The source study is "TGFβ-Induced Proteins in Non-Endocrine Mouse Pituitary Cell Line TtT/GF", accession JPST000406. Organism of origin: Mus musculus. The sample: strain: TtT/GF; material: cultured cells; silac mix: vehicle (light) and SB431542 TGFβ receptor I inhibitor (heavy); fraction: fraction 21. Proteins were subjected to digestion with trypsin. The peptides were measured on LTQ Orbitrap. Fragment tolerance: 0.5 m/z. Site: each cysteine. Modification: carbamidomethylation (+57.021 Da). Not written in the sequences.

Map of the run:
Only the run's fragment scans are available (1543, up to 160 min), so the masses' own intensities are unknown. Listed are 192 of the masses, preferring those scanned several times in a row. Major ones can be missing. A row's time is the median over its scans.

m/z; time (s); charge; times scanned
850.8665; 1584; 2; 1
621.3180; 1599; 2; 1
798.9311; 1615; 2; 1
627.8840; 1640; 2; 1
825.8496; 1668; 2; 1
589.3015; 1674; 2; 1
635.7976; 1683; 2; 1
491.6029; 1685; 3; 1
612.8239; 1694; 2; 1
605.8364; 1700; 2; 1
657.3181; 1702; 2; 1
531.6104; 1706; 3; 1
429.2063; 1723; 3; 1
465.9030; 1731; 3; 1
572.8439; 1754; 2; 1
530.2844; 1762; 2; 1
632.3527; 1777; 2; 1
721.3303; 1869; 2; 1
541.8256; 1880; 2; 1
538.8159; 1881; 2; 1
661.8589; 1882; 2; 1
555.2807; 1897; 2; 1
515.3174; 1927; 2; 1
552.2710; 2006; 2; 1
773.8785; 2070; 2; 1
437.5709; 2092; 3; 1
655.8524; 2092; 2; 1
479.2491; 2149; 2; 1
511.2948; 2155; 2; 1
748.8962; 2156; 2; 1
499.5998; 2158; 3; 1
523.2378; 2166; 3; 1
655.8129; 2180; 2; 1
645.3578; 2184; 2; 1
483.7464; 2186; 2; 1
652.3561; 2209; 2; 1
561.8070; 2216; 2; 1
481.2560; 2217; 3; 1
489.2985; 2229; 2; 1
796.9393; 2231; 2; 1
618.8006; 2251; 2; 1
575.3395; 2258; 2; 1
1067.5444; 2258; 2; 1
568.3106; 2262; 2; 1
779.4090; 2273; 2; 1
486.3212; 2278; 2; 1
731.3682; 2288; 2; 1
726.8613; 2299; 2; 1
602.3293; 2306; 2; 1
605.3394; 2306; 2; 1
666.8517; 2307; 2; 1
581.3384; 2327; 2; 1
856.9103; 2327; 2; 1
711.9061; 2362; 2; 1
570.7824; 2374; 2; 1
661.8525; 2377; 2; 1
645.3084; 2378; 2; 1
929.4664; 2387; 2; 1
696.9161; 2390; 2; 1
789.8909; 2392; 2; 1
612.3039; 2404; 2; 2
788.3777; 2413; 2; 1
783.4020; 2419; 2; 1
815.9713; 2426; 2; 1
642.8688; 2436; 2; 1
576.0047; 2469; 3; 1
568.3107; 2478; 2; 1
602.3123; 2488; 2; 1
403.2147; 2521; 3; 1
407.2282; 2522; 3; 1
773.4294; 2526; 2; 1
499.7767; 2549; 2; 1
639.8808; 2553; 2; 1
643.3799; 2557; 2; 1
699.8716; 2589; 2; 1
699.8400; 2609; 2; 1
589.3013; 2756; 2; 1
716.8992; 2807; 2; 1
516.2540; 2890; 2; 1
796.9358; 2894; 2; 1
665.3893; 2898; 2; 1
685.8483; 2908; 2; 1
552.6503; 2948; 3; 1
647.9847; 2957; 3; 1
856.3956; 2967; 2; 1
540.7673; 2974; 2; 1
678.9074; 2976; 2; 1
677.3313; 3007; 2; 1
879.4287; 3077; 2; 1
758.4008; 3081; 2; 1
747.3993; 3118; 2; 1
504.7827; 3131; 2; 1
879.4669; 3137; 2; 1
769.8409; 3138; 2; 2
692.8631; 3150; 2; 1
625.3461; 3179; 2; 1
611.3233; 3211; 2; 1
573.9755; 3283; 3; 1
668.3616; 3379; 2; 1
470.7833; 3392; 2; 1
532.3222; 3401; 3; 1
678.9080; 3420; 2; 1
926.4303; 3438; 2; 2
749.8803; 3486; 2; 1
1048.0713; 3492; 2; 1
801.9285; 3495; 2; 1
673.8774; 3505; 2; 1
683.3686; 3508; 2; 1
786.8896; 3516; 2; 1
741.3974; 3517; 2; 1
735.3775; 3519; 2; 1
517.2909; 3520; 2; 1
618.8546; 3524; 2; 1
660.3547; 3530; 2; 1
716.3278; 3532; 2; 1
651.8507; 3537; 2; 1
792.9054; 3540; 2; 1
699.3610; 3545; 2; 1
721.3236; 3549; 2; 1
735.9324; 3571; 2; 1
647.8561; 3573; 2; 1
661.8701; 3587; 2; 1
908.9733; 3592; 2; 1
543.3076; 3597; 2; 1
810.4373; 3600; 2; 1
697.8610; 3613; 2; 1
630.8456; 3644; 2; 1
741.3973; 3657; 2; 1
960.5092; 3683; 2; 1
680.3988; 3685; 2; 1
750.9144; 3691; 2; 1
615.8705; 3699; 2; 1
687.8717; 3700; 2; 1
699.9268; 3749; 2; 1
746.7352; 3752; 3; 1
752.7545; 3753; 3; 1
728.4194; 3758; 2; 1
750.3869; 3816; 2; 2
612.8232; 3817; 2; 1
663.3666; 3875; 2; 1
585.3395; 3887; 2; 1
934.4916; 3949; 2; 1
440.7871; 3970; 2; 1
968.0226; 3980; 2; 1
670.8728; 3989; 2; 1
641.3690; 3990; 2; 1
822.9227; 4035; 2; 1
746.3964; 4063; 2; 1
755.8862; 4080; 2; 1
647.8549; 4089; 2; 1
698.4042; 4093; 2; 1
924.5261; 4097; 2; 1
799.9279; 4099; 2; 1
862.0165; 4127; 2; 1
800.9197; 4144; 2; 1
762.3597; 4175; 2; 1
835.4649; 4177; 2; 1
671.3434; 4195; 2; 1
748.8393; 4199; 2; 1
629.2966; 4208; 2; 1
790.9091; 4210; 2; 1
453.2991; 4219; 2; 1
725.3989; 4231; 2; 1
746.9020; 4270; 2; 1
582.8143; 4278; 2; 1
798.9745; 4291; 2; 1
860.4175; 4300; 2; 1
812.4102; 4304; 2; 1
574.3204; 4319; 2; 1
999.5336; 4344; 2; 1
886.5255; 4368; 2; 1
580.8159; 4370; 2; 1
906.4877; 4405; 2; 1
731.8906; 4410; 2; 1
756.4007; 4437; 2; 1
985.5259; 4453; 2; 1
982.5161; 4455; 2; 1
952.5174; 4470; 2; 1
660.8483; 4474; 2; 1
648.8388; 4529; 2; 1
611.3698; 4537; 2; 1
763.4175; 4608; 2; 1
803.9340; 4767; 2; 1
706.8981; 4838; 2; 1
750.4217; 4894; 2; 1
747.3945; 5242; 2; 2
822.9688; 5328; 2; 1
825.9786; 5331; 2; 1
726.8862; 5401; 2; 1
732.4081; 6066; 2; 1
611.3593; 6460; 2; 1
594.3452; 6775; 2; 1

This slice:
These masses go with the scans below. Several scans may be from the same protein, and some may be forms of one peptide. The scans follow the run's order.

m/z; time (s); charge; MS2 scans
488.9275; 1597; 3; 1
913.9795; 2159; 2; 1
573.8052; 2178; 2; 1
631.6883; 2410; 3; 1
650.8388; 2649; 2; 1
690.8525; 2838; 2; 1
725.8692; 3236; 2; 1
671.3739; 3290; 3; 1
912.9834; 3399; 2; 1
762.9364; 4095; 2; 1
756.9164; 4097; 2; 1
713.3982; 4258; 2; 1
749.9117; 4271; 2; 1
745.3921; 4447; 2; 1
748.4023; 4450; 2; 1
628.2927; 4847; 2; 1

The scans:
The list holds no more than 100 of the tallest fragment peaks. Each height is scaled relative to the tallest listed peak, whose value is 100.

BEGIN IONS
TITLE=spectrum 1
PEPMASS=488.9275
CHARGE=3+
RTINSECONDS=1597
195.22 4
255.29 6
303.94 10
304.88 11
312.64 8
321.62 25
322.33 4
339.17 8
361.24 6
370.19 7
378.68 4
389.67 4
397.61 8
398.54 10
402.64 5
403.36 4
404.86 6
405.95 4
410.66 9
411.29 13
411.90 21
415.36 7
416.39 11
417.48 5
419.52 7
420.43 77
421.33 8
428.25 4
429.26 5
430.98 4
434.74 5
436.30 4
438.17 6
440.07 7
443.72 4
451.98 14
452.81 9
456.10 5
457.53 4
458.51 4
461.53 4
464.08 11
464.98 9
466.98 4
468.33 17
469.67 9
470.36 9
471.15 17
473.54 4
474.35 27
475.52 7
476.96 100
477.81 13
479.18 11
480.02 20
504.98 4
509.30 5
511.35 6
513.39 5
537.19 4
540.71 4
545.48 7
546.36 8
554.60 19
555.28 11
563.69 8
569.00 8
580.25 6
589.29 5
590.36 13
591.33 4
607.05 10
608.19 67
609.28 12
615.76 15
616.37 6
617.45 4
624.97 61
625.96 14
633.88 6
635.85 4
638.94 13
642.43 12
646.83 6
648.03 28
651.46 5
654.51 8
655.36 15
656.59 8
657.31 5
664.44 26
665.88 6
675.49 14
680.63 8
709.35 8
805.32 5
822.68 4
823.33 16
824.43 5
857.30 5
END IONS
Proposed peptides:
* HGK[Label:13C(6)]PTDNTPATWK[Label:13C(6)] [firm]
Fragment annotation: [(321.62, "b(6)^2"), (339.17, "y(2)"), (420.43, "b(8)-H2O^2"), (469.67, "y(8)^2"), (569.00, "y(10)^2"), (590.36, "y(5)-H2O"), (608.19, "y(5)"), (609.28, "y(5) M+1"), (642.43, "b(6)"), (664.44, "y(12)^2"), (709.35, "y(6)"), (823.33, "y(7)"), (824.43, "y(7) M+1"), (857.30, "b(8)")]

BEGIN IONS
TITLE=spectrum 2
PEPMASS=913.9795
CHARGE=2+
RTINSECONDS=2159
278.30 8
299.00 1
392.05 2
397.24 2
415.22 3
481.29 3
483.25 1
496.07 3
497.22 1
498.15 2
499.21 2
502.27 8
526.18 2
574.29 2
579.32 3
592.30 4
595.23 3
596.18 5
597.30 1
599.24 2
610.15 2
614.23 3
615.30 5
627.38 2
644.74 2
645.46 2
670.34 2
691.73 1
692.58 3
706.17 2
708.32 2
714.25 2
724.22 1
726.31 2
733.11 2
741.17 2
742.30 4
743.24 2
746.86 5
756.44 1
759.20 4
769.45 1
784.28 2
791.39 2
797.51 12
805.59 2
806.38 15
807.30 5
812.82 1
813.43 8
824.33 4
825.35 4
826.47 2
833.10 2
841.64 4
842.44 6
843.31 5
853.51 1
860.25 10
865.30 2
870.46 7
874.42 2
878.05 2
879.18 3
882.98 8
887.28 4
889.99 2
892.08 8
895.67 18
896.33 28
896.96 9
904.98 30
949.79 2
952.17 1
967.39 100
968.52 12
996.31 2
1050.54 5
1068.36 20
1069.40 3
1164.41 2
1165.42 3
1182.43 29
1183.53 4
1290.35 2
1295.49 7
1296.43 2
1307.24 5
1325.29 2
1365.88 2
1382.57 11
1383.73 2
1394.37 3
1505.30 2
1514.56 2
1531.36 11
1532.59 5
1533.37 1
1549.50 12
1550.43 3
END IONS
Proposed peptides:
* SQTQSLNTPGPTLSHPR[Label:13C(6)] [firm]
Fragment annotation: [(278.30, "y(2)"), (415.22, "y(3)"), (502.27, "y(4)"), (615.30, "y(5)"), (742.30, "b(7)-NH3"), (743.24, "b(7)-NH3 M+1"), (759.20, "b(7)"), (797.51, "y(15)-H2O^2"), (806.38, "y(15)^2"), (813.43, "y(7)"), (860.25, "b(8)"), (904.98, "precursor-H2O^2"), (967.39, "y(9)"), (968.52, "y(9) M+1"), (1050.54, "y(10)-H2O"), (1068.36, "y(10)"), (1069.40, "y(10) M+1"), (1164.41, "y(11)-H2O"), (1165.42, "y(11)-NH3"), (1182.43, "y(11)"), (1183.53, "y(11) M+1"), (1295.49, "y(12)"), (1296.43, "y(12) M+1"), (1382.57, "y(13)"), (1383.73, "y(13) M+1"), (1549.50, "b(15)"), (1550.43, "b(15) M+1")]

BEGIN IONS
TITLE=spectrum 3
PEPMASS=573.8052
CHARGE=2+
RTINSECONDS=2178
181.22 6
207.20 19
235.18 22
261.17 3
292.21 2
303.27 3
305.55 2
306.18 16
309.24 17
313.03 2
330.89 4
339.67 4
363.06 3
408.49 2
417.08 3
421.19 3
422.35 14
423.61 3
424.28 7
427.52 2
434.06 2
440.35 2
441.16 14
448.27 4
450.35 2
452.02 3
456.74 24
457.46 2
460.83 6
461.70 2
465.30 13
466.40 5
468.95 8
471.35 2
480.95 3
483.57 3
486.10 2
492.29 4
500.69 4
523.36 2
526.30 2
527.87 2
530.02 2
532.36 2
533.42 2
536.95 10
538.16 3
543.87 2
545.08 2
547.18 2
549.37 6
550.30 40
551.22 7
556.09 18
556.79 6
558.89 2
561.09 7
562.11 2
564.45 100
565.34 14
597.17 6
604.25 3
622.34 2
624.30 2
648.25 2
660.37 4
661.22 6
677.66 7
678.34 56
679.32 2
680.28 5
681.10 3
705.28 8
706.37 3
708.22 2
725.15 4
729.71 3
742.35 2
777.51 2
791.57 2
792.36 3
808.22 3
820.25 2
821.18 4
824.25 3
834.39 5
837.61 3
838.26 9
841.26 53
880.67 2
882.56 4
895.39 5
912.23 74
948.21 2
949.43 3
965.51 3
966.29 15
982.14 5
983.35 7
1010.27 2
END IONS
Proposed peptides:
* YAAYQQLQR[Label:13C(6)] [firm]
Fragment annotation: [(181.22, "y(1)"), (207.20, "a(2)"), (235.18, "b(2)"), (306.18, "b(3)"), (309.24, "y(2)"), (422.35, "y(3)"), (441.16, "a(4)"), (456.74, "y(7)^2"), (468.95, "b(4)"), (550.30, "y(4)"), (551.22, "y(4) M+1"), (564.45, "precursor-H2O^2"), (597.17, "b(5)"), (678.34, "y(5)"), (679.32, "y(5) M+1"), (725.15, "b(6)"), (838.26, "b(7)"), (841.26, "y(6)"), (895.39, "y(7)-NH3"), (912.23, "y(7)"), (949.43, "b(8)-NH3"), (966.29, "b(8)"), (983.35, "y(8)")]

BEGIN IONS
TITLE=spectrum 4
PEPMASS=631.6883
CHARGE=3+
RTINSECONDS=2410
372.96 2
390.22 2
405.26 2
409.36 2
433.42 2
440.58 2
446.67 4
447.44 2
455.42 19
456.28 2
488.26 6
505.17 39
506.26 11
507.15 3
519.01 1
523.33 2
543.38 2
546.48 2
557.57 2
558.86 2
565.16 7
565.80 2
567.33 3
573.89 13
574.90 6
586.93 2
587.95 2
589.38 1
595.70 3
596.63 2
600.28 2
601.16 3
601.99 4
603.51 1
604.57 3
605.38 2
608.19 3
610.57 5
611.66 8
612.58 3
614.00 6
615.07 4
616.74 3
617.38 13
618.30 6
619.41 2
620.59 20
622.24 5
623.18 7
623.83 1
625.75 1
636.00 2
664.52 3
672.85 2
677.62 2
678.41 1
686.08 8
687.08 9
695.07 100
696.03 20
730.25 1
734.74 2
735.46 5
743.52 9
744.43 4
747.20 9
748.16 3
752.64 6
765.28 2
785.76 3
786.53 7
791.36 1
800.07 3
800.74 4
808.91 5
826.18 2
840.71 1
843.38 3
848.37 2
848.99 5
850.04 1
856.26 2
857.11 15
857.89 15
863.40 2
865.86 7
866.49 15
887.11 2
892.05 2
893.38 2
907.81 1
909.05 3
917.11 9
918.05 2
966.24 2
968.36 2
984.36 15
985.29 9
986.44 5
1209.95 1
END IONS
Proposed peptides:
* R[Label:13C(6)]NLDIER[Label:13C(6)]PTYTNLNR[Label:13C(6)] [firm]
Fragment annotation: [(455.42, "b(7)^2"), (505.17, "b(4)"), (506.26, "b(4) M+1"), (573.89, "y(9)^2"), (601.16, "b(5)-NH3"), (623.18, "y(5)"), (695.07, "y(11)^2"), (743.52, "b(12)^2 or y(12)-H2O^2"), (747.20, "b(6)"), (748.16, "b(6) M+1"), (808.91, "y(13)^2"), (857.11, "b(14)^2 or y(14)-H2O^2"), (865.86, "y(14)^2"), (984.36, "y(8)"), (985.29, "y(8) M+1")]

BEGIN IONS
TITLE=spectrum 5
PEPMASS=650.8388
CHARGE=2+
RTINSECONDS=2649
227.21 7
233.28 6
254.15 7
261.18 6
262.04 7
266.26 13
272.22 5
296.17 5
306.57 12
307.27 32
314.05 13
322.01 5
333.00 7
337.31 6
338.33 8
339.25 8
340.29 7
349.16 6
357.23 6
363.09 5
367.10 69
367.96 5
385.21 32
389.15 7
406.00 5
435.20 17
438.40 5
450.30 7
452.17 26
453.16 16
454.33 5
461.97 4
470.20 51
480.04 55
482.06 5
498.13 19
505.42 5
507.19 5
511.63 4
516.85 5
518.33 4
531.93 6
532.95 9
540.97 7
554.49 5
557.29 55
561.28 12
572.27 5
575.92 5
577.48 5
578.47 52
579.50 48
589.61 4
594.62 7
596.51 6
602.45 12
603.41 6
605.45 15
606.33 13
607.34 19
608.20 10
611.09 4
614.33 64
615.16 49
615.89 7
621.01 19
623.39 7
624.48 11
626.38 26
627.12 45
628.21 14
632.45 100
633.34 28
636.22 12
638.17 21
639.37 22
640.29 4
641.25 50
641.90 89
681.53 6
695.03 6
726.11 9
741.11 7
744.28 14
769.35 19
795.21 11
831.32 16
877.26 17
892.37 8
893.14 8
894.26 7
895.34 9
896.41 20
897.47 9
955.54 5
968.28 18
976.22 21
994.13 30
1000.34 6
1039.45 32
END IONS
Proposed peptides:
* TCAAQLVSYPGK[Label:13C(6)] [firm]
Fragment annotation: [(262.04, "b(2)"), (307.27, "y(3)"), (333.00, "b(3)"), (385.21, "y(7)^2"), (452.17, "y(4)-H2O"), (470.20, "y(4)"), (557.29, "y(5)"), (639.37, "y(6)-NH3"), (640.29, "y(6)-NH3 M+1"), (641.90, "precursor-H2O^2"), (744.28, "b(7)"), (769.35, "y(7)"), (831.32, "b(8)"), (968.28, "y(9)"), (1039.45, "y(10)")]

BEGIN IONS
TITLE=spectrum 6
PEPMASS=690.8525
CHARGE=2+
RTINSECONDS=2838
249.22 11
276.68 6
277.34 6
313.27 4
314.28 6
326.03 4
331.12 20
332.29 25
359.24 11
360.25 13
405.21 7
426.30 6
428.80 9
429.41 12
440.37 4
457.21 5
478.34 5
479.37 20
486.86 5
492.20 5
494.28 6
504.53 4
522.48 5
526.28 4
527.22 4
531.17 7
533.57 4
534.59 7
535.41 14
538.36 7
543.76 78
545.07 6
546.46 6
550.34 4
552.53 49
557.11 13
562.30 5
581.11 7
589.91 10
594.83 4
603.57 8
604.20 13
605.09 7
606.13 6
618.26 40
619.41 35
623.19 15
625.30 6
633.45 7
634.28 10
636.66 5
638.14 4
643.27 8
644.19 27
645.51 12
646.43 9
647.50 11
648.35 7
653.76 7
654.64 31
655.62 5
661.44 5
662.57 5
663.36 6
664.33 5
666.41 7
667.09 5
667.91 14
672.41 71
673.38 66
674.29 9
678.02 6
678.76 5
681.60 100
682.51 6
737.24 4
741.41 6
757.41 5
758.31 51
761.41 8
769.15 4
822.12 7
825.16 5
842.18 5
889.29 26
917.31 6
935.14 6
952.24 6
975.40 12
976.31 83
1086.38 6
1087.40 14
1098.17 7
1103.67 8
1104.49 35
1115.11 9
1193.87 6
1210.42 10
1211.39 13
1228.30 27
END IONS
Proposed peptides:
* LYQSMNSQYLK[Label:13C(6)] [firm]
Fragment annotation: [(405.21, "b(3)"), (492.20, "b(4)"), (543.76, "y(9)-H2O^2"), (552.53, "y(9)^2"), (557.11, "y(4)"), (623.19, "b(5)"), (634.28, "y(10)^2"), (644.19, "y(5)"), (681.60, "precursor-H2O^2"), (737.24, "b(6)"), (758.31, "y(6)"), (889.29, "y(7)"), (952.24, "b(8)"), (976.31, "y(8)"), (1086.38, "y(9)-H2O"), (1087.40, "y(9)-NH3"), (1104.49, "y(9)"), (1210.42, "b(10)-H2O"), (1211.39, "b(10)-NH3"), (1228.30, "b(10)")]

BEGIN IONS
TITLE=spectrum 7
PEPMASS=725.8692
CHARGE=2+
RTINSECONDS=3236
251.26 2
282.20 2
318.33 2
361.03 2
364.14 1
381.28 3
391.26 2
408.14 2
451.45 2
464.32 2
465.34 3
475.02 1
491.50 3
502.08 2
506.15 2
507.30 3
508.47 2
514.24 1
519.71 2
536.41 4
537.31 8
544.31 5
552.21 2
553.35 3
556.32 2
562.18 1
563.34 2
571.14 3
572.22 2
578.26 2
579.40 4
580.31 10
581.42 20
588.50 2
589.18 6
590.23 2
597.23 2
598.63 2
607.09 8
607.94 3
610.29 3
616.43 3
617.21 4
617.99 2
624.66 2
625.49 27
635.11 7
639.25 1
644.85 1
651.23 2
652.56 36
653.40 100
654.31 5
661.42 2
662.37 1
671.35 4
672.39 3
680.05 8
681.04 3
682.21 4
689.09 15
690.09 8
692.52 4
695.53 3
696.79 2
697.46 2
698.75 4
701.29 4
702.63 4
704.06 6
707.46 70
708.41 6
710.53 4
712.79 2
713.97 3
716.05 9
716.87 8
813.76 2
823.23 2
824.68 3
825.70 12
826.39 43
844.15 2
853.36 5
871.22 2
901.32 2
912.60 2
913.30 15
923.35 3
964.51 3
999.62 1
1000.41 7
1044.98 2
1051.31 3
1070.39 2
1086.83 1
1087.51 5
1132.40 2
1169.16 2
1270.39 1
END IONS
Proposed peptides:
* LPASGATDISFPM[Oxidation]K [fair]
Fragment annotation: [(282.20, "b(3)"), (580.31, "b(7)-H2O"), (625.49, "y(5)"), (826.39, "b(9)"), (853.36, "y(7)"), (913.30, "b(10)")]

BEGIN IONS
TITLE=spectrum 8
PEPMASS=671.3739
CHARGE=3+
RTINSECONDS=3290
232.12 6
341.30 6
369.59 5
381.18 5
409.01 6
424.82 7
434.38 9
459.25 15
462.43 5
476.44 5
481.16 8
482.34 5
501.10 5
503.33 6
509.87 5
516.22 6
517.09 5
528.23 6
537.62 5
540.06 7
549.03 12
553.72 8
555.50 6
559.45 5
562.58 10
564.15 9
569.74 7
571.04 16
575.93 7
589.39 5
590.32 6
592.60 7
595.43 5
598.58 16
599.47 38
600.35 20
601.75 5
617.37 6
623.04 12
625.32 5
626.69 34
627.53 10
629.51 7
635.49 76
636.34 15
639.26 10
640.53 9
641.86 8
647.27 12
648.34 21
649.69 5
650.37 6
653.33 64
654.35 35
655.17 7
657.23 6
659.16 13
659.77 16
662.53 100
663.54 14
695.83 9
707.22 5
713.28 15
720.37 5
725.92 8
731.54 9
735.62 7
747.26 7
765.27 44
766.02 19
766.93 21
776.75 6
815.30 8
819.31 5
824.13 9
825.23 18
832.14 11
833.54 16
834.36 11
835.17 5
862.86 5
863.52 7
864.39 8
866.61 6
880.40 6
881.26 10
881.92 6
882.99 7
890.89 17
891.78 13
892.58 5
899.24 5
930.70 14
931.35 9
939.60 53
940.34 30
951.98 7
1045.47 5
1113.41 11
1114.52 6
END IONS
Proposed peptides:
* K[Label:13C(6)]PDQIFQSYK[Label:13C(6)]PGEVMVK[Label:13C(6)] [firm]
Fragment annotation: [(232.12, "b(2)"), (626.69, "y(16)^3"), (639.26, "y(11)^2"), (650.37, "y(6)-H2O"), (713.28, "y(12)^2"), (765.27, "y(7)"), (766.02, "b(13)^2"), (815.30, "b(14)^2"), (833.54, "y(14)^2"), (863.52, "b(7)"), (881.26, "b(15)^2"), (890.89, "y(15)^2"), (930.70, "b(16)^2 or y(16)-H2O^2"), (939.60, "y(16)^2"), (1113.41, "b(9)"), (1114.52, "b(9) M+1")]

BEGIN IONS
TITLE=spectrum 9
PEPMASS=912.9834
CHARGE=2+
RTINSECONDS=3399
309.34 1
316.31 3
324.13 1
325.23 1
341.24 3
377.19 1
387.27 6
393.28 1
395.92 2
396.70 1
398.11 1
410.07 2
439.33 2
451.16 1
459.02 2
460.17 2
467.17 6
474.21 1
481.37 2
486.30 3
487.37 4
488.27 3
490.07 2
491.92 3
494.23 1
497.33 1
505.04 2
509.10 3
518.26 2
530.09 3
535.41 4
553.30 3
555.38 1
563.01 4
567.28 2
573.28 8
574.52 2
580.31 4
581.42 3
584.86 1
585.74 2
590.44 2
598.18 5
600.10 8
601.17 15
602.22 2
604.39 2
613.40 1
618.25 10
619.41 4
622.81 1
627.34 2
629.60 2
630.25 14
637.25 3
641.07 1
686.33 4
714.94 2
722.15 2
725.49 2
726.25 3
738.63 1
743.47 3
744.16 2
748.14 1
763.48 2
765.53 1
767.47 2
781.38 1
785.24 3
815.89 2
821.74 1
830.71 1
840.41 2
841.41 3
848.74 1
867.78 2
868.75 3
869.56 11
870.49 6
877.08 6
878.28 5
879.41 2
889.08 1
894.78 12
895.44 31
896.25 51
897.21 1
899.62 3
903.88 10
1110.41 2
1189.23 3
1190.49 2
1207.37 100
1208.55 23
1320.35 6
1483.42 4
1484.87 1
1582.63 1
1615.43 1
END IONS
Proposed peptides:
* QNVYIPGSNATLTNAAGK[Label:13C(6)] [good]
* QNVYIPGSANTLTNAAGK[Label:13C(6)] [speculative]
Fragment annotation under the best match: [(600.10, "b(5)-H2O"), (601.17, "b(5)-NH3"), (602.22, "b(5)-NH3 M+1"), (618.25, "b(5)"), (619.41, "b(5) M+1"), (714.94, "b(6)"), (744.16, "a(7)"), (903.88, "precursor-H2O^2"), (1189.23, "y(13)-H2O"), (1190.49, "y(13)-NH3"), (1207.37, "y(13)"), (1208.55, "y(13) M+1"), (1320.35, "y(14)"), (1483.42, "y(15)")]

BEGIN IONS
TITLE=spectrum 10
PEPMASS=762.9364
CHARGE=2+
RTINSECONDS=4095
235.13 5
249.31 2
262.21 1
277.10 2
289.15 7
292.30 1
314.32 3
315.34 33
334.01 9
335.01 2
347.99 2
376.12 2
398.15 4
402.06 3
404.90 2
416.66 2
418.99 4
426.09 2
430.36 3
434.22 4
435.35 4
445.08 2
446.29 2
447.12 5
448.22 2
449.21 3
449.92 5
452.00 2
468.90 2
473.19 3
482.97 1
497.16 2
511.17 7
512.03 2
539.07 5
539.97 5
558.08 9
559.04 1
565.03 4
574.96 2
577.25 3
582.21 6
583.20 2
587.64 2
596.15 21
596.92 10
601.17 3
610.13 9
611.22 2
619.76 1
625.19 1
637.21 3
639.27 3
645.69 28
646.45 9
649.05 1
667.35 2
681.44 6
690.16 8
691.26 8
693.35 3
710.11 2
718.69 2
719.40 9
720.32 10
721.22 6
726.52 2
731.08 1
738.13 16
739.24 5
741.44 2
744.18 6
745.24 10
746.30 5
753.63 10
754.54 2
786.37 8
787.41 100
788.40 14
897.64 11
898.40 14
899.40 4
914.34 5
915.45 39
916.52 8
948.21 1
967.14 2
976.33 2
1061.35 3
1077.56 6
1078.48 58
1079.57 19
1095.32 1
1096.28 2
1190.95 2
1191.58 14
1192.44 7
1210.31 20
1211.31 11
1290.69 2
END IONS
Proposed peptides:
* YAVLYQPLFDK[Label:13C(6)]R[Label:13C(6)] [firm]
Fragment annotation: [(235.13, "b(2)"), (315.34, "y(2)"), (334.01, "b(3)"), (447.12, "b(4)"), (448.22, "b(4) M+1"), (577.25, "y(4)"), (582.21, "a(5)"), (596.15, "y(9)^2"), (610.13, "b(5)"), (611.22, "b(5) M+1"), (645.69, "y(10)^2"), (681.44, "y(11)^2"), (720.32, "b(6)-H2O"), (738.13, "b(6)"), (739.24, "b(6) M+1"), (753.63, "precursor-H2O^2"), (787.41, "y(6)"), (788.40, "y(6) M+1"), (898.40, "y(7)-NH3"), (899.40, "y(7)-NH3 M+1"), (915.45, "y(7)"), (916.52, "y(7) M+1"), (1077.56, "b(9)-H2O"), (1078.48, "y(8)"), (1079.57, "y(8) M+1"), (1191.58, "y(9)"), (1290.69, "y(10)")]

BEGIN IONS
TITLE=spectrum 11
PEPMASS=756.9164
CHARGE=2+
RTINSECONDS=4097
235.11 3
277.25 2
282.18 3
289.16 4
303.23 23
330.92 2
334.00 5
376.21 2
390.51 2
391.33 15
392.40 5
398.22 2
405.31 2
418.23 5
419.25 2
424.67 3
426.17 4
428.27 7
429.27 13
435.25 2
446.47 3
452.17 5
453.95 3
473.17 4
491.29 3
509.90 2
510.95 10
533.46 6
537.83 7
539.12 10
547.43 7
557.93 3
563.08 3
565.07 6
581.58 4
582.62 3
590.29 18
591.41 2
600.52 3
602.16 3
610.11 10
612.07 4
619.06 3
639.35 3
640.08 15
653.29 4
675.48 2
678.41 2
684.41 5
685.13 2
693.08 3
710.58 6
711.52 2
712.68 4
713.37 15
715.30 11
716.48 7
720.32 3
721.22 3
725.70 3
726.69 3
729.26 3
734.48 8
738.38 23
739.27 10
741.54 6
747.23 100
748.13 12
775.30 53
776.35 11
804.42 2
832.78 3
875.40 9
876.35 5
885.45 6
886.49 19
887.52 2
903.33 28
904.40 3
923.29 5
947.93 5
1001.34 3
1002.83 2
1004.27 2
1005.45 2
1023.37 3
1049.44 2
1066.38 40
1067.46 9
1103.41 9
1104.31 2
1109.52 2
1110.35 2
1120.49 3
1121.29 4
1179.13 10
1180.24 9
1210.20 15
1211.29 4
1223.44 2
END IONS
Compared with scan 10, the neutral mass is about 12.04 Da lighter. Recurring here: scan 10's b(2), b(3), b(5) and b(6). Shifted by that mass: that scan's y(2) to 303.23, y(4) to 565.07, y(6) to 775.30, y(7) to 903.33, y(8) to 1066.38.
Proposed peptides:
* YAVLYQPLFDKR [firm]
Fragment annotation: [(235.11, "b(2)"), (303.23, "y(2)"), (334.00, "b(3)"), (418.23, "y(3)"), (419.25, "y(3) M+1"), (429.27, "b(4)-H2O"), (565.07, "y(4)"), (590.29, "y(9)^2"), (610.11, "b(5)"), (640.08, "y(10)^2"), (720.32, "b(6)-H2O"), (721.22, "b(6)-NH3"), (738.38, "b(6)"), (739.27, "b(6) M+1"), (775.30, "y(6)"), (776.35, "y(6) M+1"), (903.33, "y(7)"), (904.40, "y(7) M+1"), (1066.38, "y(8)"), (1067.46, "y(8) M+1")]

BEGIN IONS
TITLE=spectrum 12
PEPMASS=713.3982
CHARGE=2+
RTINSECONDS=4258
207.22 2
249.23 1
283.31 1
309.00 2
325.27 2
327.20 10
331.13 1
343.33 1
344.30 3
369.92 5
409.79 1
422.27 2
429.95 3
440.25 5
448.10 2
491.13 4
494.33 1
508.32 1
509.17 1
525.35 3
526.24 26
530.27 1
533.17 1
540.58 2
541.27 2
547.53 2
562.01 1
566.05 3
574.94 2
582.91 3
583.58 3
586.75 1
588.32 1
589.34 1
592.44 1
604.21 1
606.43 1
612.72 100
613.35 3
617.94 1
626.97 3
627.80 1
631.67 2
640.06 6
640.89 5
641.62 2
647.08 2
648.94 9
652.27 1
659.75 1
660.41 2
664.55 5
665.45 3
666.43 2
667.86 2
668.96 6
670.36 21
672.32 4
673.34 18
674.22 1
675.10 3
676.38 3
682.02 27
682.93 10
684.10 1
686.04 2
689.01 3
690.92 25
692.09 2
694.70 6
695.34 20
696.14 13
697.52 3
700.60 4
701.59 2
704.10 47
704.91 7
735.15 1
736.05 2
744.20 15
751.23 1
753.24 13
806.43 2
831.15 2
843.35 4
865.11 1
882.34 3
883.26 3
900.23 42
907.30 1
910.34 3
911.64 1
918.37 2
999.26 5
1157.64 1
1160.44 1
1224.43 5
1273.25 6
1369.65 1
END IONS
Proposed peptides:
* SNPQVGVAFPYIK[Label:13C(6)] [firm]
Fragment annotation: [(422.27, "y(7)^2"), (526.24, "y(4)"), (566.05, "b(6)-NH3"), (582.91, "b(6)"), (612.72, "y(11)^2"), (670.36, "y(12)^2"), (673.34, "y(5)"), (674.22, "y(5) M+1"), (682.02, "b(7)"), (682.93, "b(7) M+1"), (704.10, "precursor-H2O^2"), (736.05, "b(8)-NH3"), (744.20, "y(6)"), (753.24, "b(8)"), (843.35, "y(7)"), (900.23, "y(8) or b(9)"), (999.26, "y(9)"), (1224.43, "y(11)"), (1273.25, "b(12)")]

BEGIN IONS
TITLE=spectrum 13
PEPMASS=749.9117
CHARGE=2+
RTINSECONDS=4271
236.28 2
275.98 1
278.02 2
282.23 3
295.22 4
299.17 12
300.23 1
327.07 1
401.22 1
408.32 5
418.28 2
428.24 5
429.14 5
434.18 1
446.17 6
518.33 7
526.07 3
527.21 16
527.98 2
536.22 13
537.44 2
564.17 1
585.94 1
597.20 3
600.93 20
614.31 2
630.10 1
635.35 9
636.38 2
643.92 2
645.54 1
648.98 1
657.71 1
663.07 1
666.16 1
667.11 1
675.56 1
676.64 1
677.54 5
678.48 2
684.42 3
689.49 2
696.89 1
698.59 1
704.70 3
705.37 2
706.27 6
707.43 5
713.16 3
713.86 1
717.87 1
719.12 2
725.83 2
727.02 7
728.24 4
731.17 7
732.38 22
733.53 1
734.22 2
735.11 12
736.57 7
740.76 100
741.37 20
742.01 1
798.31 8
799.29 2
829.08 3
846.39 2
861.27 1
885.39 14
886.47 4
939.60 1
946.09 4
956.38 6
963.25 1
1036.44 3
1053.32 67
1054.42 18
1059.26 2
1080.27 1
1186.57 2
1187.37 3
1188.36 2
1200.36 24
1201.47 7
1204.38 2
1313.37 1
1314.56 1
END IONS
Proposed peptides:
* QGIFPASYVQINR[Label:13C(6)] [firm]
Fragment annotation: [(282.23, "b(3)-NH3"), (295.22, "y(2)"), (299.17, "b(3)"), (408.32, "y(3)"), (418.28, "a(4)"), (428.24, "b(4)-H2O"), (446.17, "b(4)"), (526.07, "b(5)-NH3"), (527.21, "y(9)^2"), (536.22, "y(4)"), (597.20, "b(6)-NH3"), (600.93, "y(10)^2"), (614.31, "b(6)"), (635.35, "y(5)"), (636.38, "y(5) M+1"), (684.42, "b(7)-NH3"), (740.76, "precursor-H2O^2"), (798.31, "y(6)"), (799.29, "y(6) M+1"), (885.39, "y(7)"), (886.47, "y(7) M+1"), (956.38, "y(8)"), (1036.44, "y(9)-NH3"), (1053.32, "y(9)"), (1054.42, "y(9) M+1"), (1187.37, "b(11)-NH3"), (1188.36, "b(11)-NH3 M+1"), (1200.36, "y(10)"), (1201.47, "y(10) M+1"), (1204.38, "b(11)")]

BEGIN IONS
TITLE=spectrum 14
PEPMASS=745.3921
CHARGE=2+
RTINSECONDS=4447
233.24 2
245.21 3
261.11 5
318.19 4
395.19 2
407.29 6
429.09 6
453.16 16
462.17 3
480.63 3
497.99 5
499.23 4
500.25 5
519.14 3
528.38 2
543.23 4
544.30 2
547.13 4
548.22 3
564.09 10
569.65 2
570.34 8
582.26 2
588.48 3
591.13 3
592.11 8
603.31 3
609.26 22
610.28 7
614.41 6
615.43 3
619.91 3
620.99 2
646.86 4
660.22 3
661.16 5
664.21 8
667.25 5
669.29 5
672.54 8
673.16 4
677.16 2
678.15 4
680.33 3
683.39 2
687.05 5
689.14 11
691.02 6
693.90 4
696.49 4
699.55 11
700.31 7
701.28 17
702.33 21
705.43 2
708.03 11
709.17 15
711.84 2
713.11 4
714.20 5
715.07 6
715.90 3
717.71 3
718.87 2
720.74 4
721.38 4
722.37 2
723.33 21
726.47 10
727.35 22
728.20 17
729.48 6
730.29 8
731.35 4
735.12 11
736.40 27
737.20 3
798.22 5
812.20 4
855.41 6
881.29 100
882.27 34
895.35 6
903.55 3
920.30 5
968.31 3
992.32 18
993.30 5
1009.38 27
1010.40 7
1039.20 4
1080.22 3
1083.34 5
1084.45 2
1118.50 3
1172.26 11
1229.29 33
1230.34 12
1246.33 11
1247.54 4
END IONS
Proposed peptides:
* LFGYQPTIYYPK [firm]
Fragment annotation: [(261.11, "b(2)"), (453.16, "a(4)"), (570.34, "y(4)"), (591.13, "b(5)-H2O"), (592.11, "b(5)-NH3"), (609.26, "b(5)"), (610.28, "b(5) M+1"), (683.39, "y(5)"), (689.14, "b(6)-NH3 or y(11)^2"), (736.40, "precursor-H2O^2"), (881.29, "y(7)"), (882.27, "y(7) M+1"), (920.30, "b(8)"), (992.32, "y(8)-NH3"), (993.30, "y(8)-NH3 M+1"), (1009.38, "y(8)"), (1010.40, "y(8) M+1"), (1083.34, "b(9)"), (1084.45, "b(9) M+1"), (1172.26, "y(9)"), (1229.29, "y(10)"), (1230.34, "y(10) M+1"), (1246.33, "b(10)")]

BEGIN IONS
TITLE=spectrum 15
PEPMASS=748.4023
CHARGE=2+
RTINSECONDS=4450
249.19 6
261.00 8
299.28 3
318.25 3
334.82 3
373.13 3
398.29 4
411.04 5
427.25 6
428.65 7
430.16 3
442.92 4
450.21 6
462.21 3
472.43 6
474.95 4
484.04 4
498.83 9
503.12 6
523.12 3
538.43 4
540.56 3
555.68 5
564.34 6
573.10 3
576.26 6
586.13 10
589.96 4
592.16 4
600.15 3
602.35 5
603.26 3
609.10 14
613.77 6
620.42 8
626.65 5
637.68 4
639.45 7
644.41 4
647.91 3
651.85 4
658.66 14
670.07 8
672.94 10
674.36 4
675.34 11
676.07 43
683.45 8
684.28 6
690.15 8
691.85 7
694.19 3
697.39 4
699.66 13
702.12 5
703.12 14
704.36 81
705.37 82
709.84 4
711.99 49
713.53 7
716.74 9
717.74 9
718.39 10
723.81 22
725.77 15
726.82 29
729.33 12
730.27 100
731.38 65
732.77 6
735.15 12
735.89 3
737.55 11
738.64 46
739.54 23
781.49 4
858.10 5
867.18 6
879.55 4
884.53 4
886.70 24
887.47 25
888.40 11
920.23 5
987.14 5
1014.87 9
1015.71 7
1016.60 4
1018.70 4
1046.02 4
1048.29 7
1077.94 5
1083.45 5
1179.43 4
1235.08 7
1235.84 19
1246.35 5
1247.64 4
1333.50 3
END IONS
Relative to scan 14, the neutral mass is about 6.02 Da heavier. Recurring here: that scan's b(2), b(5) and b(9). Moved by the same mass: scan 14's y(4) to 576.26, y(7) to 887.47.
Proposed peptides:
* LFGYQPTIYYPK[Label:13C(6)] [tentative]
Fragment annotation: [(261.00, "b(2)"), (318.25, "b(3)"), (576.26, "y(4)"), (592.16, "b(5)-NH3"), (609.10, "b(5)"), (887.47, "y(7)"), (888.40, "y(7) M+1"), (1083.45, "b(9)"), (1235.84, "y(10)")]

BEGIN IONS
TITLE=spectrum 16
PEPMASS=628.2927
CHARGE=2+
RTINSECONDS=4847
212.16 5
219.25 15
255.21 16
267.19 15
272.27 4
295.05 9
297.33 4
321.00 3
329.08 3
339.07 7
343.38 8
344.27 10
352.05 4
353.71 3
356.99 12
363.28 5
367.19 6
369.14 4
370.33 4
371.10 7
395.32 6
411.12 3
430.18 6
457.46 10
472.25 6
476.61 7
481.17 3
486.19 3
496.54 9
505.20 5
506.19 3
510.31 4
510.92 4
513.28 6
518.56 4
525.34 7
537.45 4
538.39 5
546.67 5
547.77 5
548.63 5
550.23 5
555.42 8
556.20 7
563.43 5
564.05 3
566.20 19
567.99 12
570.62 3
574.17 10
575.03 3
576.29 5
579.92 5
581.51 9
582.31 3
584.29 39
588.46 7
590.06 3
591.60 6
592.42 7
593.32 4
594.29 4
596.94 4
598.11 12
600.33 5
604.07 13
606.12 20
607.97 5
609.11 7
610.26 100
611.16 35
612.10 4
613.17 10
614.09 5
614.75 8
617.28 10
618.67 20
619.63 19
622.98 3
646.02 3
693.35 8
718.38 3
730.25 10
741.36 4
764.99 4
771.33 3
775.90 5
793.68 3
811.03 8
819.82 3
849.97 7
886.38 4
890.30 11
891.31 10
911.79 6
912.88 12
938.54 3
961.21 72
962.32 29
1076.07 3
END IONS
Proposed peptides:
* YMACCLLYR[Label:13C(6)] [firm]
Fragment annotation: [(267.19, "a(2)"), (295.05, "b(2)"), (344.27, "y(2)"), (730.25, "y(5)"), (890.30, "y(6)"), (961.21, "y(7)"), (962.32, "y(7) M+1")]

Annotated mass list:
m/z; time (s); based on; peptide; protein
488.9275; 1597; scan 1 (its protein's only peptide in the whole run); HGK[Label:13C(6)]PTDNTPATWK[Label:13C(6)]; Dkc1 (rests on one peptide)
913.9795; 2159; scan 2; SQTQSLNTPGPTLSHPR[Label:13C(6)]; Sorbs3
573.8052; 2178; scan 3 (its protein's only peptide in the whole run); YAAYQQLQR[Label:13C(6)]; Srxn1 (rests on one peptide)
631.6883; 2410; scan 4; R[Label:13C(6)]NLDIER[Label:13C(6)]PTYTNLNR[Label:13C(6)]; Tuba1a (or a close relative)
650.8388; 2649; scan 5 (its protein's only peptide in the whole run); TCAAQLVSYPGK[Label:13C(6)]; Ncbp1 (rests on one peptide)
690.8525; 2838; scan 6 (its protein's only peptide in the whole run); LYQSMNSQYLK[Label:13C(6)]; Ctsa (rests on one peptide)
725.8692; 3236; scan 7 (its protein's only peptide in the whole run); LPASGATDISFPM[Oxidation]K (uncertain); Adgrb1, if the peptide is right (rests on one peptide)
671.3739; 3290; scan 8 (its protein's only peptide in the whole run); K[Label:13C(6)]PDQIFQSYK[Label:13C(6)]PGEVMVK[Label:13C(6)]; Usp47 (rests on one peptide)
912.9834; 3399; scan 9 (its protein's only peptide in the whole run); QNVYIPGSNATLTNAAGK[Label:13C(6)]; Pcdhga4 (rests on one peptide)
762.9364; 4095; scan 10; YAVLYQPLFDK[Label:13C(6)]R[Label:13C(6)]; Nap1l1
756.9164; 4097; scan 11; YAVLYQPLFDKR; Nap1l1
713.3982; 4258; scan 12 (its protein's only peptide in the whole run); SNPQVGVAFPYIK[Label:13C(6)]; Xrcc5 (rests on one peptide)
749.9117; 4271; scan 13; QGIFPASYVQINR[Label:13C(6)]; Sorbs3
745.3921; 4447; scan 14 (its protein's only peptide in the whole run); LFGYQPTIYYPK; Naxe (rests on one peptide)
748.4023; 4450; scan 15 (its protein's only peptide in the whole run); LFGYQPTIYYPK[Label:13C(6)] (uncertain); Naxe, if the peptide is right (rests on one peptide)
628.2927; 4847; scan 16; YMACCLLYR[Label:13C(6)]; Tuba1a (or a close relative)

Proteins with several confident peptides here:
- Scans 2 and 13: 2 peptides of Vinexin (Sorbs3, Q9R1Z8). These scans cover residues 566-578 and 641-657 of its 733 residues.
- Scans 4 and 16: 2 peptides of Tubulin alpha-1A chain (Tuba1a, P68369). These scans cover residues 215-229 and 312-320 of its 451 residues. Each could also come from a close relative.